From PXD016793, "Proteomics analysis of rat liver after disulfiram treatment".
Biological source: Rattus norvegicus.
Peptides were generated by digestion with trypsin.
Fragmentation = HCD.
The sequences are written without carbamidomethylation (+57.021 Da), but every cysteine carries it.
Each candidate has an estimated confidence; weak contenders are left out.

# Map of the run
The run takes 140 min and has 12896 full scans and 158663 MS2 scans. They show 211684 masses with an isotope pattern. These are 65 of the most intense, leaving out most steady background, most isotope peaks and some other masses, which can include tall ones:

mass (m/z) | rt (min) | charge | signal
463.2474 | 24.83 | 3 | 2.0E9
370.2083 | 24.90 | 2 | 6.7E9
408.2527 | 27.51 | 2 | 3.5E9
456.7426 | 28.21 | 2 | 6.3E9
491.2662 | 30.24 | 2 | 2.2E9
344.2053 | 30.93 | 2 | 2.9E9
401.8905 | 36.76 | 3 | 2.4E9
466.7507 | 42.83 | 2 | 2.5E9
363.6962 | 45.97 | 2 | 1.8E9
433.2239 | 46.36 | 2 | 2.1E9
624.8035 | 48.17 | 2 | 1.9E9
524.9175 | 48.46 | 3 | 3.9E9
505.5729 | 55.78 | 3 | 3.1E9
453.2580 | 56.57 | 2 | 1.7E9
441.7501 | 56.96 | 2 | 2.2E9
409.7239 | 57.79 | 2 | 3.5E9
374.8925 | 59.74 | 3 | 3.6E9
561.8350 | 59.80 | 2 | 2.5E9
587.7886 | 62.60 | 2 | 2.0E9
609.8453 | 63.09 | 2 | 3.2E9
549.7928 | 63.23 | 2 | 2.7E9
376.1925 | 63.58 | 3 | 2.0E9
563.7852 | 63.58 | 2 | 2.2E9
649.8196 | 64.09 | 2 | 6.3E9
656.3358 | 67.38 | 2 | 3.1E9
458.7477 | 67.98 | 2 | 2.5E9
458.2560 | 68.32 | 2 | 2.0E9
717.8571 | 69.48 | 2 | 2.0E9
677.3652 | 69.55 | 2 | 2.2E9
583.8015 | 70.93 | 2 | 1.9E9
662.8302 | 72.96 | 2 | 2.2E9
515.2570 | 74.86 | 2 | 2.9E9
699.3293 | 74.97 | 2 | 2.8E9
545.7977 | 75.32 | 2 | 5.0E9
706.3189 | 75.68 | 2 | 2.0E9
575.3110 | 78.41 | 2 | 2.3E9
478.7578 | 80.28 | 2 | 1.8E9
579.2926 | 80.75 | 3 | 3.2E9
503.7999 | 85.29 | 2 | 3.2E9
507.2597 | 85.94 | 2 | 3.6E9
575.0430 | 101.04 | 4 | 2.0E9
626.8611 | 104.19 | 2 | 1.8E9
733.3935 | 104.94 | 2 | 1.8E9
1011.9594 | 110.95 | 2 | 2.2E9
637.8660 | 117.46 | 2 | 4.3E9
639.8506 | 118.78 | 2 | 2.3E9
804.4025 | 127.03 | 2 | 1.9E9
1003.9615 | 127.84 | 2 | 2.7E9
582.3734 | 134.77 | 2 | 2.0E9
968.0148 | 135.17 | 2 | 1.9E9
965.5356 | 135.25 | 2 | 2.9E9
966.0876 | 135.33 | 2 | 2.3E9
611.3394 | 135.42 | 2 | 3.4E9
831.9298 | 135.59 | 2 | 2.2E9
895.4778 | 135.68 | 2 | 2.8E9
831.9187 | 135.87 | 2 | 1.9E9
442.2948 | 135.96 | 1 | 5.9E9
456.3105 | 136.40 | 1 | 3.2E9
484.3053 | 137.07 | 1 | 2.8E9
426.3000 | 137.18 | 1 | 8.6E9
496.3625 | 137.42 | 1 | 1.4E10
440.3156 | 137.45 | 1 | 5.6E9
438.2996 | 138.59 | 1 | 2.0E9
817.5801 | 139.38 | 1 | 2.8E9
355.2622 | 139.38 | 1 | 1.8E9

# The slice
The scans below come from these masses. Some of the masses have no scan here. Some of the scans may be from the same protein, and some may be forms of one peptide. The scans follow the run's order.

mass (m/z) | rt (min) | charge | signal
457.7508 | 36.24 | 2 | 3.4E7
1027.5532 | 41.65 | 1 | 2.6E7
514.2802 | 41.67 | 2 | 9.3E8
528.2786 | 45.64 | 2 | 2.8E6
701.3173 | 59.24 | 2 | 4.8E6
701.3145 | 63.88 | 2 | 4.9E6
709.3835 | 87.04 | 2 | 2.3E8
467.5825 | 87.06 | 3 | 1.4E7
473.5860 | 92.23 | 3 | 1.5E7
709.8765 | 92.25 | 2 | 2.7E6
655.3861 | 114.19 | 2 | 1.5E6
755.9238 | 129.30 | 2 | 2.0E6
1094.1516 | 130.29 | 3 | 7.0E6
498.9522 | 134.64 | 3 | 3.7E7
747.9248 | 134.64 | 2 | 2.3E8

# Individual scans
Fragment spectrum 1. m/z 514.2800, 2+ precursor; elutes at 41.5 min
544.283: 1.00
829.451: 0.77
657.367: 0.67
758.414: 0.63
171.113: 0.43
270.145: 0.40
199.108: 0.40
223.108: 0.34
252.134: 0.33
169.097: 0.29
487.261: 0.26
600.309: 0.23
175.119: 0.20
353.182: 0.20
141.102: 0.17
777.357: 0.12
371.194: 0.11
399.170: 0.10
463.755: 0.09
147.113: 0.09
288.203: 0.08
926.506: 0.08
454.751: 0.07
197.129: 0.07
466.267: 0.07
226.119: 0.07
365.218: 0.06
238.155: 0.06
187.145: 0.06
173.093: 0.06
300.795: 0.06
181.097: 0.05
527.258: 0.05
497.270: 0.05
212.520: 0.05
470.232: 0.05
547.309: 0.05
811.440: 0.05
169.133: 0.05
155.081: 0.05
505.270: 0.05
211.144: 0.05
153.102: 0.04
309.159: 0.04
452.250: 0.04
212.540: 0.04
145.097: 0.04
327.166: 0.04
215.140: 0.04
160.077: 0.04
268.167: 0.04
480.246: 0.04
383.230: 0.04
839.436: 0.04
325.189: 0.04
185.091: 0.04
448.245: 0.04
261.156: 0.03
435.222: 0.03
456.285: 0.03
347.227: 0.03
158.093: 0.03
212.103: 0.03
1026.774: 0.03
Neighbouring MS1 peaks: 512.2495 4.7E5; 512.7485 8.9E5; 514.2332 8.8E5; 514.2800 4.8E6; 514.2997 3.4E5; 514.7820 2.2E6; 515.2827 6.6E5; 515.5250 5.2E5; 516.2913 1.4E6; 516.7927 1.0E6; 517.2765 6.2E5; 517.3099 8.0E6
Putative peptide: TPATLGPNTR (confident, 99%)
Protein: UDP-glucuronosyltransferase 2B17 (Ugt2b17, P08542) (or a close relative)
Fragment assignments: 544.283 y5, 829.451 y8, 657.367 y6, 758.414 y7, 171.113 a2, 270.145 b3, 199.108 b2, 252.134 b3-H2O, 169.097 PA internal, 487.261 y4, 175.119 y1, 353.182 b4-H2O, 141.102 PA-CO internal, 371.194 b4, 463.755 y9²⁺, 926.506 y9, 454.751 y9-H2O²⁺, 197.129 TL-H2O internal, 466.267 b5-H2O, 187.145 TL-CO internal, 173.093 AT internal, 181.097 b2-H2O, 527.258 y5-NH3, 470.232 y4-NH3, 811.440 y8-H2O, 155.081 GP internal, 505.270 precursor-H2O²⁺, 145.097 AT-CO internal, 215.140 TL internal, 268.167 LGP internal, 383.230 PATL internal, 158.093 y1-NH3, 212.103 PN internal

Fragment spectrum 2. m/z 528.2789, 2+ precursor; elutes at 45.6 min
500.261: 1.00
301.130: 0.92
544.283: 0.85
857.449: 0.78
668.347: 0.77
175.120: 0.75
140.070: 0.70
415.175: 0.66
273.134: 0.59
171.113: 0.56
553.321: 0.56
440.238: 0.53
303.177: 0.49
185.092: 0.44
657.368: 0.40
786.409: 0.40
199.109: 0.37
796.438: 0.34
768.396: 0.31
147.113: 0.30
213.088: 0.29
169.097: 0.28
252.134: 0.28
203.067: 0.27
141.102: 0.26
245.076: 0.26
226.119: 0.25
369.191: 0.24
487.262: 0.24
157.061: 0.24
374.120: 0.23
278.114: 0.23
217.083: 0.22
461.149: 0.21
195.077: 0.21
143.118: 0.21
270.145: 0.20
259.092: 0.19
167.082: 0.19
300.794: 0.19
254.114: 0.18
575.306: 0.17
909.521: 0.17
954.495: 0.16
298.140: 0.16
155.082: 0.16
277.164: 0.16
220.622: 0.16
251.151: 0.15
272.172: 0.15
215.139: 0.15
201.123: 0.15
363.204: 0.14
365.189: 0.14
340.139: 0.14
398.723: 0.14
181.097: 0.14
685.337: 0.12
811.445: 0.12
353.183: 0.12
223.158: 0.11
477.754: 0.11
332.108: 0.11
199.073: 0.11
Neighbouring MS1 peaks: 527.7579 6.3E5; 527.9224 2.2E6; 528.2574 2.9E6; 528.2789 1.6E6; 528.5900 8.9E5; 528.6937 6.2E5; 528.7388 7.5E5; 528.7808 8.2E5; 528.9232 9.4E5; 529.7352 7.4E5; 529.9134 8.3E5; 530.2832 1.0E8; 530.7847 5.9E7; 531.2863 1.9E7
Compared with scan 1, this peptide measures about 28.00 Da heavier. Shared peaks include scan 1's b2, b3, y1, y4, y5 and y6. Shifted by that mass, divided by the ion's charge: scan 1's y7 to 786.409, y8 to 857.449, y9 to 954.495, y9²⁺ to 477.754.
Putative peptide: TPAT[Formyl]LGPNTR (probable, 90%)
Protein: UDP-glucuronosyltransferase 2B17 (Ugt2b17, P08542) (or a close relative)
Fragment assignments: 544.283 y5, 857.449 y8, 175.120 y1, 171.113 a2, 657.368 y6, 786.409 y7, 199.109 b2, 768.396 y7-H2O, 252.134 b3-H2O, 487.262 y4, 270.145 b3, 954.495 y9, 298.140 PAT[Formyl] internal, 181.097 b2-H2O, 477.754 y9²⁺

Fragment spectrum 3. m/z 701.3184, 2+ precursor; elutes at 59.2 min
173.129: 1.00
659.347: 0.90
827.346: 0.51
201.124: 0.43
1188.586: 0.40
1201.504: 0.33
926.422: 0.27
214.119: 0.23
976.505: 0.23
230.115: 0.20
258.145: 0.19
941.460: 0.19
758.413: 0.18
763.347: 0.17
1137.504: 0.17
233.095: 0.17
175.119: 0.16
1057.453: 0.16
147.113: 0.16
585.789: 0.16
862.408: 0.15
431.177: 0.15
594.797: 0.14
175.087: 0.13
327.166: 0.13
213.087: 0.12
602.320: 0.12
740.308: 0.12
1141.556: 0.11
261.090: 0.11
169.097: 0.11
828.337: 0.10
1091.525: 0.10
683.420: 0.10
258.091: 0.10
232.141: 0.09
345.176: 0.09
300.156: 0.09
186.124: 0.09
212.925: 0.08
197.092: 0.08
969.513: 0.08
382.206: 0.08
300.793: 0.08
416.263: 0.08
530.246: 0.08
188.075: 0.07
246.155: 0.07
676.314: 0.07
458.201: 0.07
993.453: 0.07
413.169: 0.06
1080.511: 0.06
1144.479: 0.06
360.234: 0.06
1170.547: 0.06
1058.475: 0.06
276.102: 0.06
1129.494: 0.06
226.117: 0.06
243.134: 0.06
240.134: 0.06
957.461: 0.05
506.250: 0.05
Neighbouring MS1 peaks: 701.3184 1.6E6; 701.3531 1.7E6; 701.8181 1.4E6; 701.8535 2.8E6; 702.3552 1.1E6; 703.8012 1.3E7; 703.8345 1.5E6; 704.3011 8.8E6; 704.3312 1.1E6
Putative peptide: SLGSMVSSM[Oxidation]TEEK (confident, 99%)
Protein: UDP-glucuronosyltransferase 2B17 (Ugt2b17, P08542) (or a close relative)
Fragment assignments: 173.129 a2, 827.346 y7, 201.124 b2, 1201.504 y11, 926.422 y8, 258.145 b3, 763.347 y7-CH4SO, 1137.504 y11-CH4SO, 1057.453 y9, 147.113 y1, 327.166 b4-H2O, 740.308 y6, 258.091 GSM-H2O internal, 345.176 b4, 676.314 y6-CH4SO, 458.201 b5-H2O, 993.453 y9-CH4SO, 1144.479 y10, 276.102 GSM internal, 240.134 b3-H2O, 506.250 y4

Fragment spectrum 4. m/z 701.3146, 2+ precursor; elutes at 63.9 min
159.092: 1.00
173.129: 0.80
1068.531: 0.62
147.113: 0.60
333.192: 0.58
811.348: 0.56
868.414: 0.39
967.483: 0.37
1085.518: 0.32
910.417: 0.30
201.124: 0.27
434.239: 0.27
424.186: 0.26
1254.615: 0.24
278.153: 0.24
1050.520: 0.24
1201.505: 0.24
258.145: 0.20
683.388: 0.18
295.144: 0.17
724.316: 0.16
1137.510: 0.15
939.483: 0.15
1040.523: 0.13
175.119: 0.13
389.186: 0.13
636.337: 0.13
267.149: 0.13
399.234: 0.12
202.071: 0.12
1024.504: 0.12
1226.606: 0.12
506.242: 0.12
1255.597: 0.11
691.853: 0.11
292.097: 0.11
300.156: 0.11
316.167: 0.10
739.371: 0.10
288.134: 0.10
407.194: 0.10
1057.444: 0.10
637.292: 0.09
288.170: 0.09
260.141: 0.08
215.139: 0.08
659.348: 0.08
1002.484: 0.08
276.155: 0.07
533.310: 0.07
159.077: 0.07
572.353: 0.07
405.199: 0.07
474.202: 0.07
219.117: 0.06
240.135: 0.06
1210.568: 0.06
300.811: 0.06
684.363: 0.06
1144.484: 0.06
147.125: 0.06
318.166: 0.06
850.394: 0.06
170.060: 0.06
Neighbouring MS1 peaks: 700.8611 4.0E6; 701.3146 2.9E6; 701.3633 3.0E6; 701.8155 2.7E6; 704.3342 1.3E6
Same precursor as scan 3, but 5 min later. A modification may sit on another residue here, which would move the fragments between the two sites. Recurring here: scan 3's b2, b3, y1, y4, y9, y10 and y11.
Putative peptide: SLGSM[Oxidation]VSSMTEEK (confident, 99%)
Protein: UDP-glucuronosyltransferase 2B17 (Ugt2b17, P08542) (or a close relative)
Fragment assignments: 173.129 a2, 147.113 y1, 811.348 y7, 910.417 y8, 201.124 b2, 1201.505 y11, 258.145 b3, 724.316 y6, 1137.510 y11-CH4SO, 506.242 y4, 292.097 GSM[Oxidation] internal, 1057.444 y9, 276.155 y2, 405.199 y3, 474.202 b5-H2O, 240.135 b3-H2O, 1144.484 y10

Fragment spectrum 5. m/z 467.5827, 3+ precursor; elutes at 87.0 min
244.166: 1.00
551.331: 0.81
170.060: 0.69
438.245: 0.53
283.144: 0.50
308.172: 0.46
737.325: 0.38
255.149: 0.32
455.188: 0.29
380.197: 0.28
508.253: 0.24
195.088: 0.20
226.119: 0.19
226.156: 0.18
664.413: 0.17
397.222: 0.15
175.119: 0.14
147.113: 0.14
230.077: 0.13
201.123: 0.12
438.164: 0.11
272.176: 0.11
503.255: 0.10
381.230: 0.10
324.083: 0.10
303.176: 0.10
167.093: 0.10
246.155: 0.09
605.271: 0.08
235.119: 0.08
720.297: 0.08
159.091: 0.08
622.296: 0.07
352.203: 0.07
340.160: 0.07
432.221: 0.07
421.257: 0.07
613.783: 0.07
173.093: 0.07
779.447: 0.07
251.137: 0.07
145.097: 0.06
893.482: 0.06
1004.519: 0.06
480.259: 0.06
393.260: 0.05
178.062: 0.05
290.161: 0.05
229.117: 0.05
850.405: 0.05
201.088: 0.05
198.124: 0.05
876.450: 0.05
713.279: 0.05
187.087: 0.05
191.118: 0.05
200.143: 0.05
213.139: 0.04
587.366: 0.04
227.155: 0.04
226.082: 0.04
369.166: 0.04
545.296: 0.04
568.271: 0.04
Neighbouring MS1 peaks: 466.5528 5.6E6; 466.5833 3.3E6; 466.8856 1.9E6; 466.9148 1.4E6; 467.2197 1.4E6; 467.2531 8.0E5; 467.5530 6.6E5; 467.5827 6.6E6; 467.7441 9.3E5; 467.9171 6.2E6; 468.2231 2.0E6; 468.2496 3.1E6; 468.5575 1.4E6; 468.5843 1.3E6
Putative peptide: WIPQ[Ammonia-loss]NDLLGHPK (unlikely, 20%) or WLPQ[Ammonia-loss]NDLLGHPK (unlikely, 20%) or WLPQ[Ammonia-loss]NDILGHPK (unlikely, 20%) or WIPQN[Ammonia-loss]DLLGHPK (unlikely, 10%)
Protein: UDP-glucuronosyltransferase 2B17 (Ugt2b17, P08542) (or a close relative), if the peptide is right
Fragment assignments (best match): 244.166 y2, 551.331 y5, 438.245 y4, 308.172 LGH internal, 737.325 b6, 508.253 b4, 195.088 GH internal, 226.156 y2-H2O, 664.413 y6, 397.222 b3, 147.113 y1, 230.077 ND internal, 201.123 DL-CO internal, 438.164 PQ[Ammonia-loss]ND internal, 272.176 a2, 381.230 y3, 167.093 GH-CO internal, 605.271 b5-NH3, 235.119 HP internal, 720.297 b6-NH3, 159.091 immonium W, 622.296 b5, 421.257 LLGH internal, 779.447 y7, 893.482 y8, 1004.519 y9, 480.259 a4, 229.117 DL internal, 850.405 b7, 876.450 y8-NH3, 191.118 y3²⁺, 226.082 Q[Ammonia-loss]N internal

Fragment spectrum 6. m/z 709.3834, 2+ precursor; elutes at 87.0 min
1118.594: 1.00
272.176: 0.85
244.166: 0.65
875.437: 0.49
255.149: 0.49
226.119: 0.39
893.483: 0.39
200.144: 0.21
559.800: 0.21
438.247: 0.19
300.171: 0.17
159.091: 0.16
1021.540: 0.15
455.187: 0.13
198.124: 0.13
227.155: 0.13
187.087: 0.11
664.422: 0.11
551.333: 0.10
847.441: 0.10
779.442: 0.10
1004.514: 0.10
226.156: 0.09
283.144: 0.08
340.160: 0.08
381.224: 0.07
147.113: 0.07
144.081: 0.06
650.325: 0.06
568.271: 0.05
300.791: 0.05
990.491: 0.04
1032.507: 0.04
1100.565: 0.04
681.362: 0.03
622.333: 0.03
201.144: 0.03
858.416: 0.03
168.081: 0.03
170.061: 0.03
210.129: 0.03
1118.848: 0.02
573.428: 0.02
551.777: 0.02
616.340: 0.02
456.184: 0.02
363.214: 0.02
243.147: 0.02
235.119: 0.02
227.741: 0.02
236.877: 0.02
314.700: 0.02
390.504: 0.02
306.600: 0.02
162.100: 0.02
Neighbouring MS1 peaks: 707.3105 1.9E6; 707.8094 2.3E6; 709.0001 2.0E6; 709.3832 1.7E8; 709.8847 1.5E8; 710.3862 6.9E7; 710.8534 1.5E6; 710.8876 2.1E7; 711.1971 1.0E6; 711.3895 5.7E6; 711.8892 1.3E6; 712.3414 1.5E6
Putative peptide: WIPQNDLLGHPK (unlikely, 35%) or WLPQNDLLGHPK (unlikely, 30%) or WLPQNDILGHPK (unlikely, 30%)
These differ only by I and L, which have the same mass.
Protein: UDP-glucuronosyltransferase 2B17 (Ugt2b17, P08542) (or a close relative)
Fragment assignments (best match): 1118.594 y10, 272.176 a2, 244.166 y2, 226.119 PQ internal, 893.483 y8, 559.800 y10²⁺, 438.247 y4, 300.171 b2, 159.091 immonium W, 1021.540 y9, 455.187 PQND internal, 198.124 PQ-CO internal, 551.333 y5, 779.442 y7, 1004.514 y9-NH3, 226.156 y2-H2O, 340.160 PQN internal, 381.224 y3, 147.113 y1, 568.271 PQNDL internal, 681.362 PQNDLL internal, 616.340 y11²⁺, 363.214 y3-H2O, 235.119 HP internal

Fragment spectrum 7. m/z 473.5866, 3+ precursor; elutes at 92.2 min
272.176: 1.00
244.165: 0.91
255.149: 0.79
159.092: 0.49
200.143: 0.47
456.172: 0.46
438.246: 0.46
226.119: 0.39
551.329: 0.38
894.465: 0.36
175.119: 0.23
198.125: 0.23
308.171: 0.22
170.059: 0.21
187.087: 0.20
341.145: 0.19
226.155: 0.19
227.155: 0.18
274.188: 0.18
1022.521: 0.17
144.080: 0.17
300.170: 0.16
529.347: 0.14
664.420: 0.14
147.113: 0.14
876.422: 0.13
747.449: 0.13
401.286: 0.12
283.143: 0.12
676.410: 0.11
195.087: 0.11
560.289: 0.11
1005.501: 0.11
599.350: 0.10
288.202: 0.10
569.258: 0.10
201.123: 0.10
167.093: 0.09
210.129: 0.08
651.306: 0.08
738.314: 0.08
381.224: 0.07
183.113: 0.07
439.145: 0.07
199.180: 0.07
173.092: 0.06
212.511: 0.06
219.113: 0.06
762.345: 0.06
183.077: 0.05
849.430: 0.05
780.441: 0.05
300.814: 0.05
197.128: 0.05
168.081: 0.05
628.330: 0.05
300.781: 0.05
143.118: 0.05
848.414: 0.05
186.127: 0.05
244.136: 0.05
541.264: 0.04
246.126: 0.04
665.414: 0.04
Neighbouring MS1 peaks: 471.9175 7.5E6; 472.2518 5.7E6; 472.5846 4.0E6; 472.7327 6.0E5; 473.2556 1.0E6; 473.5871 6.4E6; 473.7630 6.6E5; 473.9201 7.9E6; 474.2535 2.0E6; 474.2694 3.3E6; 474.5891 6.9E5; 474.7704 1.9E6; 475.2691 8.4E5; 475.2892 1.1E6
Putative peptide: WIPQN[Deamidated]DLLGHPK (unlikely, 30%) or WLPQN[Deamidated]DLLGHPK (unlikely, 30%) or WLPQN[Deamidated]DILGHPK (unlikely, 30%)
These differ only by I and L, which have the same mass.
Protein: UDP-glucuronosyltransferase 2B17 (Ugt2b17, P08542) (or a close relative)
Fragment assignments (best match): 272.176 a2, 244.165 y2, 159.092 immonium W, 456.172 PQN[Deamidated]D internal, 438.246 y4, 226.119 PQ internal, 551.329 y5, 894.465 y8, 198.125 PQ-CO internal, 308.171 LGH internal, 341.145 PQN[Deamidated] internal, 226.155 y2-H2O, 1022.521 y9, 300.170 b2, 664.420 y6, 147.113 y1, 195.087 GH internal, 560.289 y10²⁺, 1005.501 y9-NH3, 569.258 PQN[Deamidated]DL internal, 167.093 GH-CO internal, 738.314 b6-NH3, 381.224 y3

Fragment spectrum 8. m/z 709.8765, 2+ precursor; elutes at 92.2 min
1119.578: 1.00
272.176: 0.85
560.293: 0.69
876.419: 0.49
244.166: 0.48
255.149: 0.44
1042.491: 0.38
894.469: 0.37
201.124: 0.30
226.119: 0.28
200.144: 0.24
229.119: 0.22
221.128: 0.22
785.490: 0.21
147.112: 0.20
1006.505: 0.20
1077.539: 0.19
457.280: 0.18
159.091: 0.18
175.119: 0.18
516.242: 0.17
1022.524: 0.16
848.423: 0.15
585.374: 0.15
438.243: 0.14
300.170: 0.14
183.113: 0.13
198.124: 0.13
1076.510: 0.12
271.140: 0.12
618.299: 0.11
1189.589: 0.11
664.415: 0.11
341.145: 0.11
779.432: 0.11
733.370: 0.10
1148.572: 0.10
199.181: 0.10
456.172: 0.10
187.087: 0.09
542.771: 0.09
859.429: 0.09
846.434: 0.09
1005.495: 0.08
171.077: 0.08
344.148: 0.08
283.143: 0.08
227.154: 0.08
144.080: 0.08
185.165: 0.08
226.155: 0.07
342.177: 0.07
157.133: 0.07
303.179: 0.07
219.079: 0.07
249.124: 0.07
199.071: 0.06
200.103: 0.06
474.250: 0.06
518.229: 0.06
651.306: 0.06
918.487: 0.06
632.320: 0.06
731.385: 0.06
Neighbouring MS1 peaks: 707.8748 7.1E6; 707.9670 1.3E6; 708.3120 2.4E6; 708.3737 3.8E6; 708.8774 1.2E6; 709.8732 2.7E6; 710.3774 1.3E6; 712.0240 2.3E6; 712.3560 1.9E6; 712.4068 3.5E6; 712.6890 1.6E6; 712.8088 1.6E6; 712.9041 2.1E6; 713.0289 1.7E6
Putative peptide: WIPQN[Deamidated]DLLGHPK (unlikely, 30%) or WLPQN[Deamidated]DLLGHPK (unlikely, 30%) or WLPQN[Deamidated]DILGHPK (unlikely, 30%)
These differ only by I and L, which have the same mass.
Protein: UDP-glucuronosyltransferase 2B17 (Ugt2b17, P08542) (or a close relative)
Fragment assignments (best match): 1119.578 y10, 272.176 a2, 560.293 y10²⁺, 244.166 y2, 894.469 y8, 147.112 y1, 159.091 immonium W, 1022.524 y9, 438.243 y4, 300.170 b2, 664.415 y6, 341.145 PQN[Deamidated] internal, 779.432 y7, 456.172 PQN[Deamidated]D internal, 1005.495 y9-NH3, 226.155 y2-H2O

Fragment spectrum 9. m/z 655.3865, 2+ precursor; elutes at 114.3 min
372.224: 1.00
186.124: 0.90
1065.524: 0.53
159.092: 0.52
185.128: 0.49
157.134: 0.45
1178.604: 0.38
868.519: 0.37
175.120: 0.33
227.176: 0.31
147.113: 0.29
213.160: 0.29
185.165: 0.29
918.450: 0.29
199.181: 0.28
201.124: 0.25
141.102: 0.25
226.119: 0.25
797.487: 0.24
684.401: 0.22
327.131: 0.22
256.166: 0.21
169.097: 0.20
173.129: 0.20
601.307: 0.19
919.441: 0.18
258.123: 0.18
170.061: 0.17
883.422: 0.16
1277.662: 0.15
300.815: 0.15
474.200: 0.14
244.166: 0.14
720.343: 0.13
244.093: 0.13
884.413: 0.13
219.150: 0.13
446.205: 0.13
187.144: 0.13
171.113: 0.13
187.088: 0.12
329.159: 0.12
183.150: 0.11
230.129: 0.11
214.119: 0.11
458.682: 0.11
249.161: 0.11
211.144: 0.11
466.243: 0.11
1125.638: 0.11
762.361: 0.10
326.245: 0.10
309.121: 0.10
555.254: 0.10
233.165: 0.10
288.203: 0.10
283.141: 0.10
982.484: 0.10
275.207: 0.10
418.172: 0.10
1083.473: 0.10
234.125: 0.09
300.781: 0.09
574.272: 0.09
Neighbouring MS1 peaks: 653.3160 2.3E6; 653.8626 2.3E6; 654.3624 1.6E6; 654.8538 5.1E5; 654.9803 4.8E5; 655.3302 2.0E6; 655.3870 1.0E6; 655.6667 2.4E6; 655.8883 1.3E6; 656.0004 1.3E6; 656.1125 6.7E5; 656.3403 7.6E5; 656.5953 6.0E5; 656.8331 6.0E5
Putative peptide: AIAWALAQIPQK (confident, 99%)
Protein: UDP-glucuronosyltransferase 2B17 (Ugt2b17, P08542) (or a close relative)
Fragment assignments: 372.224 y3, 159.092 immonium W, 185.128 b2, 157.134 a2, 868.519 y8, 147.113 y1, 797.487 y7, 684.401 y6, 256.166 b3, 329.159 AWA internal, 1125.638 y10

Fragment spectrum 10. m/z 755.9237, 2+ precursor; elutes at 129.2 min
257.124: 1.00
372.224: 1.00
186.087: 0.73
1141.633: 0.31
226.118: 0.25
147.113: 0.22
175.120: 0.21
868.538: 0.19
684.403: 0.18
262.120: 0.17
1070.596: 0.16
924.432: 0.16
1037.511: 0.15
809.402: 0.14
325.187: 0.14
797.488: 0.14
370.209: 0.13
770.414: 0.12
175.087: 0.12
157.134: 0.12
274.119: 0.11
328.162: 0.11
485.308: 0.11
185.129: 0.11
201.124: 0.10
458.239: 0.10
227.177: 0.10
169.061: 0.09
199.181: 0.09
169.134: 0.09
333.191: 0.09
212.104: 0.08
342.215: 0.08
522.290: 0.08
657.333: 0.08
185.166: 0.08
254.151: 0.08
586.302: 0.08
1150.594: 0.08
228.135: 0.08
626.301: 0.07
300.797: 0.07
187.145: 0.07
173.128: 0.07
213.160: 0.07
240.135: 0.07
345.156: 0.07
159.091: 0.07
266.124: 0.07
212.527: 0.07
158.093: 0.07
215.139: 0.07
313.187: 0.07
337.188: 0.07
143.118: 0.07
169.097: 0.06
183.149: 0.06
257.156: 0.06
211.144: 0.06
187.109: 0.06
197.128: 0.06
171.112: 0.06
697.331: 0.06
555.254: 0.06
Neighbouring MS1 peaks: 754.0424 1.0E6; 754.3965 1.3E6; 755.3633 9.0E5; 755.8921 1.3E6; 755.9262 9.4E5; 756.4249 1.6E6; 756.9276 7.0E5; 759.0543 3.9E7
Against scan 9, the neutral mass is about 201.07 Da heavier. Recurring here: scan 9's y1, y3, y6 and y7.
Putative peptide: ANAIAW[Oxidation]ALAQIPQK (likely, 75%)
Protein: UDP-glucuronosyltransferase 2B17 (Ugt2b17, P08542) (or a close relative), if the peptide is right
Fragment assignments: 257.124 b3, 372.224 y3, 186.087 b2, 1141.633 y10, 226.118 PQ internal, 147.113 y1, 684.403 y6, 1070.596 y9, 797.488 y7, 370.209 b4, 157.134 AI-CO internal, 274.119 AW[Oxidation] internal, 485.308 y4, 185.129 AI internal, 458.239 AIAW[Oxidation] internal, 169.061 b2-NH3, 342.215 a4, 345.156 AW[Oxidation]A internal, 159.091 immonium W, 158.093 a2, 313.187 LAQ internal, 183.149 IP-CO internal, 211.144 IP internal, 697.331 b7-NH3

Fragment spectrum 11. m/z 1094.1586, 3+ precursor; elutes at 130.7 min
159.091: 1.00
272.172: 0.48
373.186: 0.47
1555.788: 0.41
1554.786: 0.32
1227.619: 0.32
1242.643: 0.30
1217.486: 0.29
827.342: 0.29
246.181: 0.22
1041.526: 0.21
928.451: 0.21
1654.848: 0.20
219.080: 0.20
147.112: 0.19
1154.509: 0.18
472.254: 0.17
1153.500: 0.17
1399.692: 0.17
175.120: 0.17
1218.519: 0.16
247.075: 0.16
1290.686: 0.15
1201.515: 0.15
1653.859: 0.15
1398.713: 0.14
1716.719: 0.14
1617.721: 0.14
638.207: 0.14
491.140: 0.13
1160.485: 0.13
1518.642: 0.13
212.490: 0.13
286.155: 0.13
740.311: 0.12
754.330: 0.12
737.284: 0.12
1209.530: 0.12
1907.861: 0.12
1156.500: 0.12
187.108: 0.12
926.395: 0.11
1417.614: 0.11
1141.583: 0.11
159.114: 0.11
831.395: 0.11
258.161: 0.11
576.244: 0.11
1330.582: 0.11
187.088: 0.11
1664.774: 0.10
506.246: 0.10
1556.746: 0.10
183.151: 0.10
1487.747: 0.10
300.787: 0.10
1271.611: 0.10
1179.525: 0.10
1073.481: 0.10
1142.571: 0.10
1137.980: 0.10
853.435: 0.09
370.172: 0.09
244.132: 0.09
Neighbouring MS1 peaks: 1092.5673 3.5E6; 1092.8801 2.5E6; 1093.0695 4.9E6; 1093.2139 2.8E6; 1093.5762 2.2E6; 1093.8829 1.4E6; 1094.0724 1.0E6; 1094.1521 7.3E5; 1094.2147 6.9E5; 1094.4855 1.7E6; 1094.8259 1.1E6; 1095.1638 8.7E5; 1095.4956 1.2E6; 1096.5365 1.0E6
Against scan 3, this peptide measures about 1878.83 Da heavier. The peaks in common include that scan's y1, y4, y6 and y7.
Putative peptide: DMEDFVQSSGEHGVVVFSLGSM[Oxidation]VSSM[Oxidation]TEEK (probable, 90%)
Protein: UDP-glucuronosyltransferase 2B17 (Ugt2b17, P08542)
Fragment assignments: 1217.486 y11, 827.342 y7, 219.080 a2, 147.112 y1, 1154.509 y11-CH4SO 13C, 1153.500 y11-CH4SO, 247.075 b2, 1716.719 b16, 638.207 b5, 491.140 b4, 1160.485 y10, 1518.642 b14, 740.311 y6, 737.284 b6, 1417.614 y13, 1330.582 y12, 506.246 y4

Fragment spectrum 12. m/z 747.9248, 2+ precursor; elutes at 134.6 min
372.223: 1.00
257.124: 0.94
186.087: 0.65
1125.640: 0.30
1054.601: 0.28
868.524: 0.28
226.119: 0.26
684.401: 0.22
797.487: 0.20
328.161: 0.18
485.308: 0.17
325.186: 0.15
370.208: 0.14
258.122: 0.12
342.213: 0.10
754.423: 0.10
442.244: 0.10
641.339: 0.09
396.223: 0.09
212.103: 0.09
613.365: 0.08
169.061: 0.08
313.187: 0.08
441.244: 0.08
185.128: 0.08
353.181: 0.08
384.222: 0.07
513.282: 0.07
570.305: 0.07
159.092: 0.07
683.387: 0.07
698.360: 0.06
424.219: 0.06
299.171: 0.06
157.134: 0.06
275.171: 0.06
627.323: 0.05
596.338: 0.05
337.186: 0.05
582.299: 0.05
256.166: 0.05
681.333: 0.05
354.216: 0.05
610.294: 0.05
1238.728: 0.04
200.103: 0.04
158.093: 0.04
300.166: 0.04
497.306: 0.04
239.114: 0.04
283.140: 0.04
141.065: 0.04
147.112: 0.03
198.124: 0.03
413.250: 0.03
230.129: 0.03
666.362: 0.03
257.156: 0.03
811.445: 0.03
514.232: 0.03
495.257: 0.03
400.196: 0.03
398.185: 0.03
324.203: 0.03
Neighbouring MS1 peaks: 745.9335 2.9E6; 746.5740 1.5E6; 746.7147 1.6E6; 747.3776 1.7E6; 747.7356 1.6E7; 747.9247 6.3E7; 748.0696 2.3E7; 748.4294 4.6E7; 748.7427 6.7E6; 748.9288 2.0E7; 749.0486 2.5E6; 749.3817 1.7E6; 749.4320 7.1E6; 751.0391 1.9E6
Compared with scan 9, the neutral mass is about 185.08 Da heavier. The peaks in common include scan 9's y1, y3, y6, y7, y8 and y10. Moved by the same mass: scan 9's b2 to 370.208 (b4 here), b3 to 441.244 (b5 here).
Putative peptide: ANAIAWALAQIPQK (confident, 99%)
Protein: UDP-glucuronosyltransferase 2B17 (Ugt2b17, P08542) (or a close relative)
Fragment assignments: 372.223 y3, 257.124 b3, 186.087 b2, 1125.640 y10, 1054.601 y9, 868.524 y8, 226.119 PQ internal, 684.401 y6, 797.487 y7, 485.308 y4, 370.208 b4, 258.122 AW internal, 342.213 a4, 442.244 AIAW internal, 613.365 y5, 169.061 b2-NH3, 313.187 LAQ internal, 441.244 b5, 185.128 AI internal, 353.181 b4-NH3, 384.222 ALAQ internal, 159.092 immonium W, 698.360 b7, 424.219 b5-NH3, 299.171 NAI internal, 157.134 AI-CO internal, 275.171 y2, 627.323 b6, 596.338 y5-NH3, 256.166 AIA internal, 681.333 b7-NH3, 354.216 y3-H2O, 610.294 b6-NH3, 1238.728 y11, 200.103 AQ internal, 158.093 a2, 239.114 b3-H2O, 147.112 y1, 198.124 PQ-CO internal, 413.250 a5, 230.129 AW-CO internal, 811.445 b8

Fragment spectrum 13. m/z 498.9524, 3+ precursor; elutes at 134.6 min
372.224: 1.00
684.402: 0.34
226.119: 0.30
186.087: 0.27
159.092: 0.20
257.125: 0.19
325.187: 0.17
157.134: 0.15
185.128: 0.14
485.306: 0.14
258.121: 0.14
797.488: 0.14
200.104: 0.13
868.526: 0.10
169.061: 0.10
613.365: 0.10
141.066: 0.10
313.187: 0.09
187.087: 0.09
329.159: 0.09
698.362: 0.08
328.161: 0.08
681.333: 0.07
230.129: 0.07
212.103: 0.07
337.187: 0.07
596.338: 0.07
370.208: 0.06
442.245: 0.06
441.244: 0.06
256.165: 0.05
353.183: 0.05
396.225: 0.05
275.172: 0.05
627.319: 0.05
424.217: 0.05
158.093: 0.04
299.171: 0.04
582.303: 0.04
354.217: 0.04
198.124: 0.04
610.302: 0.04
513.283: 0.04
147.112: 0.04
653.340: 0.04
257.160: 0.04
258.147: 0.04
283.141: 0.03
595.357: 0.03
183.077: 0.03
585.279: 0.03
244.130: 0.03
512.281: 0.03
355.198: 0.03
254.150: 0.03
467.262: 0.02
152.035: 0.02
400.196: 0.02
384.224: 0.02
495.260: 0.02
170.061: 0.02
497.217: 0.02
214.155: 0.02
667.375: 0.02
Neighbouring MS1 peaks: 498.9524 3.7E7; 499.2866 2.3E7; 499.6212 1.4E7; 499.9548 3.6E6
Same neutral mass as scan 12, at another charge and at about the same time. Shared peaks include that scan's y1, y2, y3, y4, y5, y6, y7 and y8.
Putative peptide: ANAIAWALAQIPQK (confident, 99%)
Protein: UDP-glucuronosyltransferase 2B17 (Ugt2b17, P08542) (or a close relative)
Fragment assignments: 372.224 y3, 684.402 y6, 226.119 PQ internal, 186.087 b2, 159.092 immonium W, 257.125 b3, 157.134 AI-CO internal, 185.128 AI internal, 485.306 y4, 258.121 AW internal, 797.488 y7, 200.104 AQ internal, 868.526 y8, 169.061 b2-NH3, 613.365 y5, 313.187 LAQ internal, 329.159 AWA internal, 698.362 b7, 681.333 b7-NH3, 230.129 AW-CO internal, 596.338 y5-NH3, 370.208 b4, 442.245 AIAW internal, 441.244 b5, 256.165 AIA internal, 353.183 b4-NH3, 275.172 y2, 627.319 b6, 424.217 b5-NH3, 158.093 a2, 299.171 NAI internal, 198.124 PQ-CO internal, 610.302 b6-NH3, 147.112 y1, 257.160 y2-H2O, 258.147 y2-NH3, 355.198 y3-NH3, 467.262 QIPQ internal, 384.224 ALAQ internal, 667.375 y6-NH3

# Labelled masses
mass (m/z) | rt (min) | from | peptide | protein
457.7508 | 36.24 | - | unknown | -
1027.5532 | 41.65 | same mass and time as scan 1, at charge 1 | TPATLGPNTR | Ugt2b17 (or a close relative)
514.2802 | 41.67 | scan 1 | TPATLGPNTR | Ugt2b17 (or a close relative)
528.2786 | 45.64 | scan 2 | TPAT[Formyl]LGPNTR | Ugt2b17 (or a close relative)
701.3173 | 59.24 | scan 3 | SLGSMVSSM[Oxidation]TEEK | Ugt2b17 (or a close relative)
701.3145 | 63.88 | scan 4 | SLGSM[Oxidation]VSSMTEEK | Ugt2b17 (or a close relative)
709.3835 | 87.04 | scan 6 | WIPQNDLLGHPK (I or L uncertain) | Ugt2b17 (or a close relative)
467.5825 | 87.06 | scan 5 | WIPQ[Ammonia-loss]NDLLGHPK (only a guess) | Ugt2b17 (or a close relative), if the peptide is right
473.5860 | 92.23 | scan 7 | WIPQN[Deamidated]DLLGHPK (I or L uncertain) | Ugt2b17 (or a close relative)
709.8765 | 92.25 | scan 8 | WIPQN[Deamidated]DLLGHPK (I or L uncertain) | Ugt2b17 (or a close relative)
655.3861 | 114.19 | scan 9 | AIAWALAQIPQK | Ugt2b17 (or a close relative)
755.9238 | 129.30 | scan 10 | ANAIAW[Oxidation]ALAQIPQK (uncertain) | Ugt2b17 (or a close relative), if the peptide is right
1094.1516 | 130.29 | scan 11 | DMEDFVQSSGEHGVVVFSLGSM[Oxidation]VSSM[Oxidation]TEEK | Ugt2b17
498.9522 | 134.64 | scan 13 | ANAIAWALAQIPQK | Ugt2b17 (or a close relative)
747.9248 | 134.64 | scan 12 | ANAIAWALAQIPQK | Ugt2b17 (or a close relative)

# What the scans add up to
- Scans 1, 2, 3, 4, 6, 7, 8, 9, 11, 12 and 13: 6 peptides of UDP-glucuronosyltransferase 2B17 (Ugt2b17, P08542). These scans cover residues 292-335, 344-353 and 357-368 of its 530 residues. 5 of the peptides could also come from a close relative. Scans 5 and 10 may belong here too.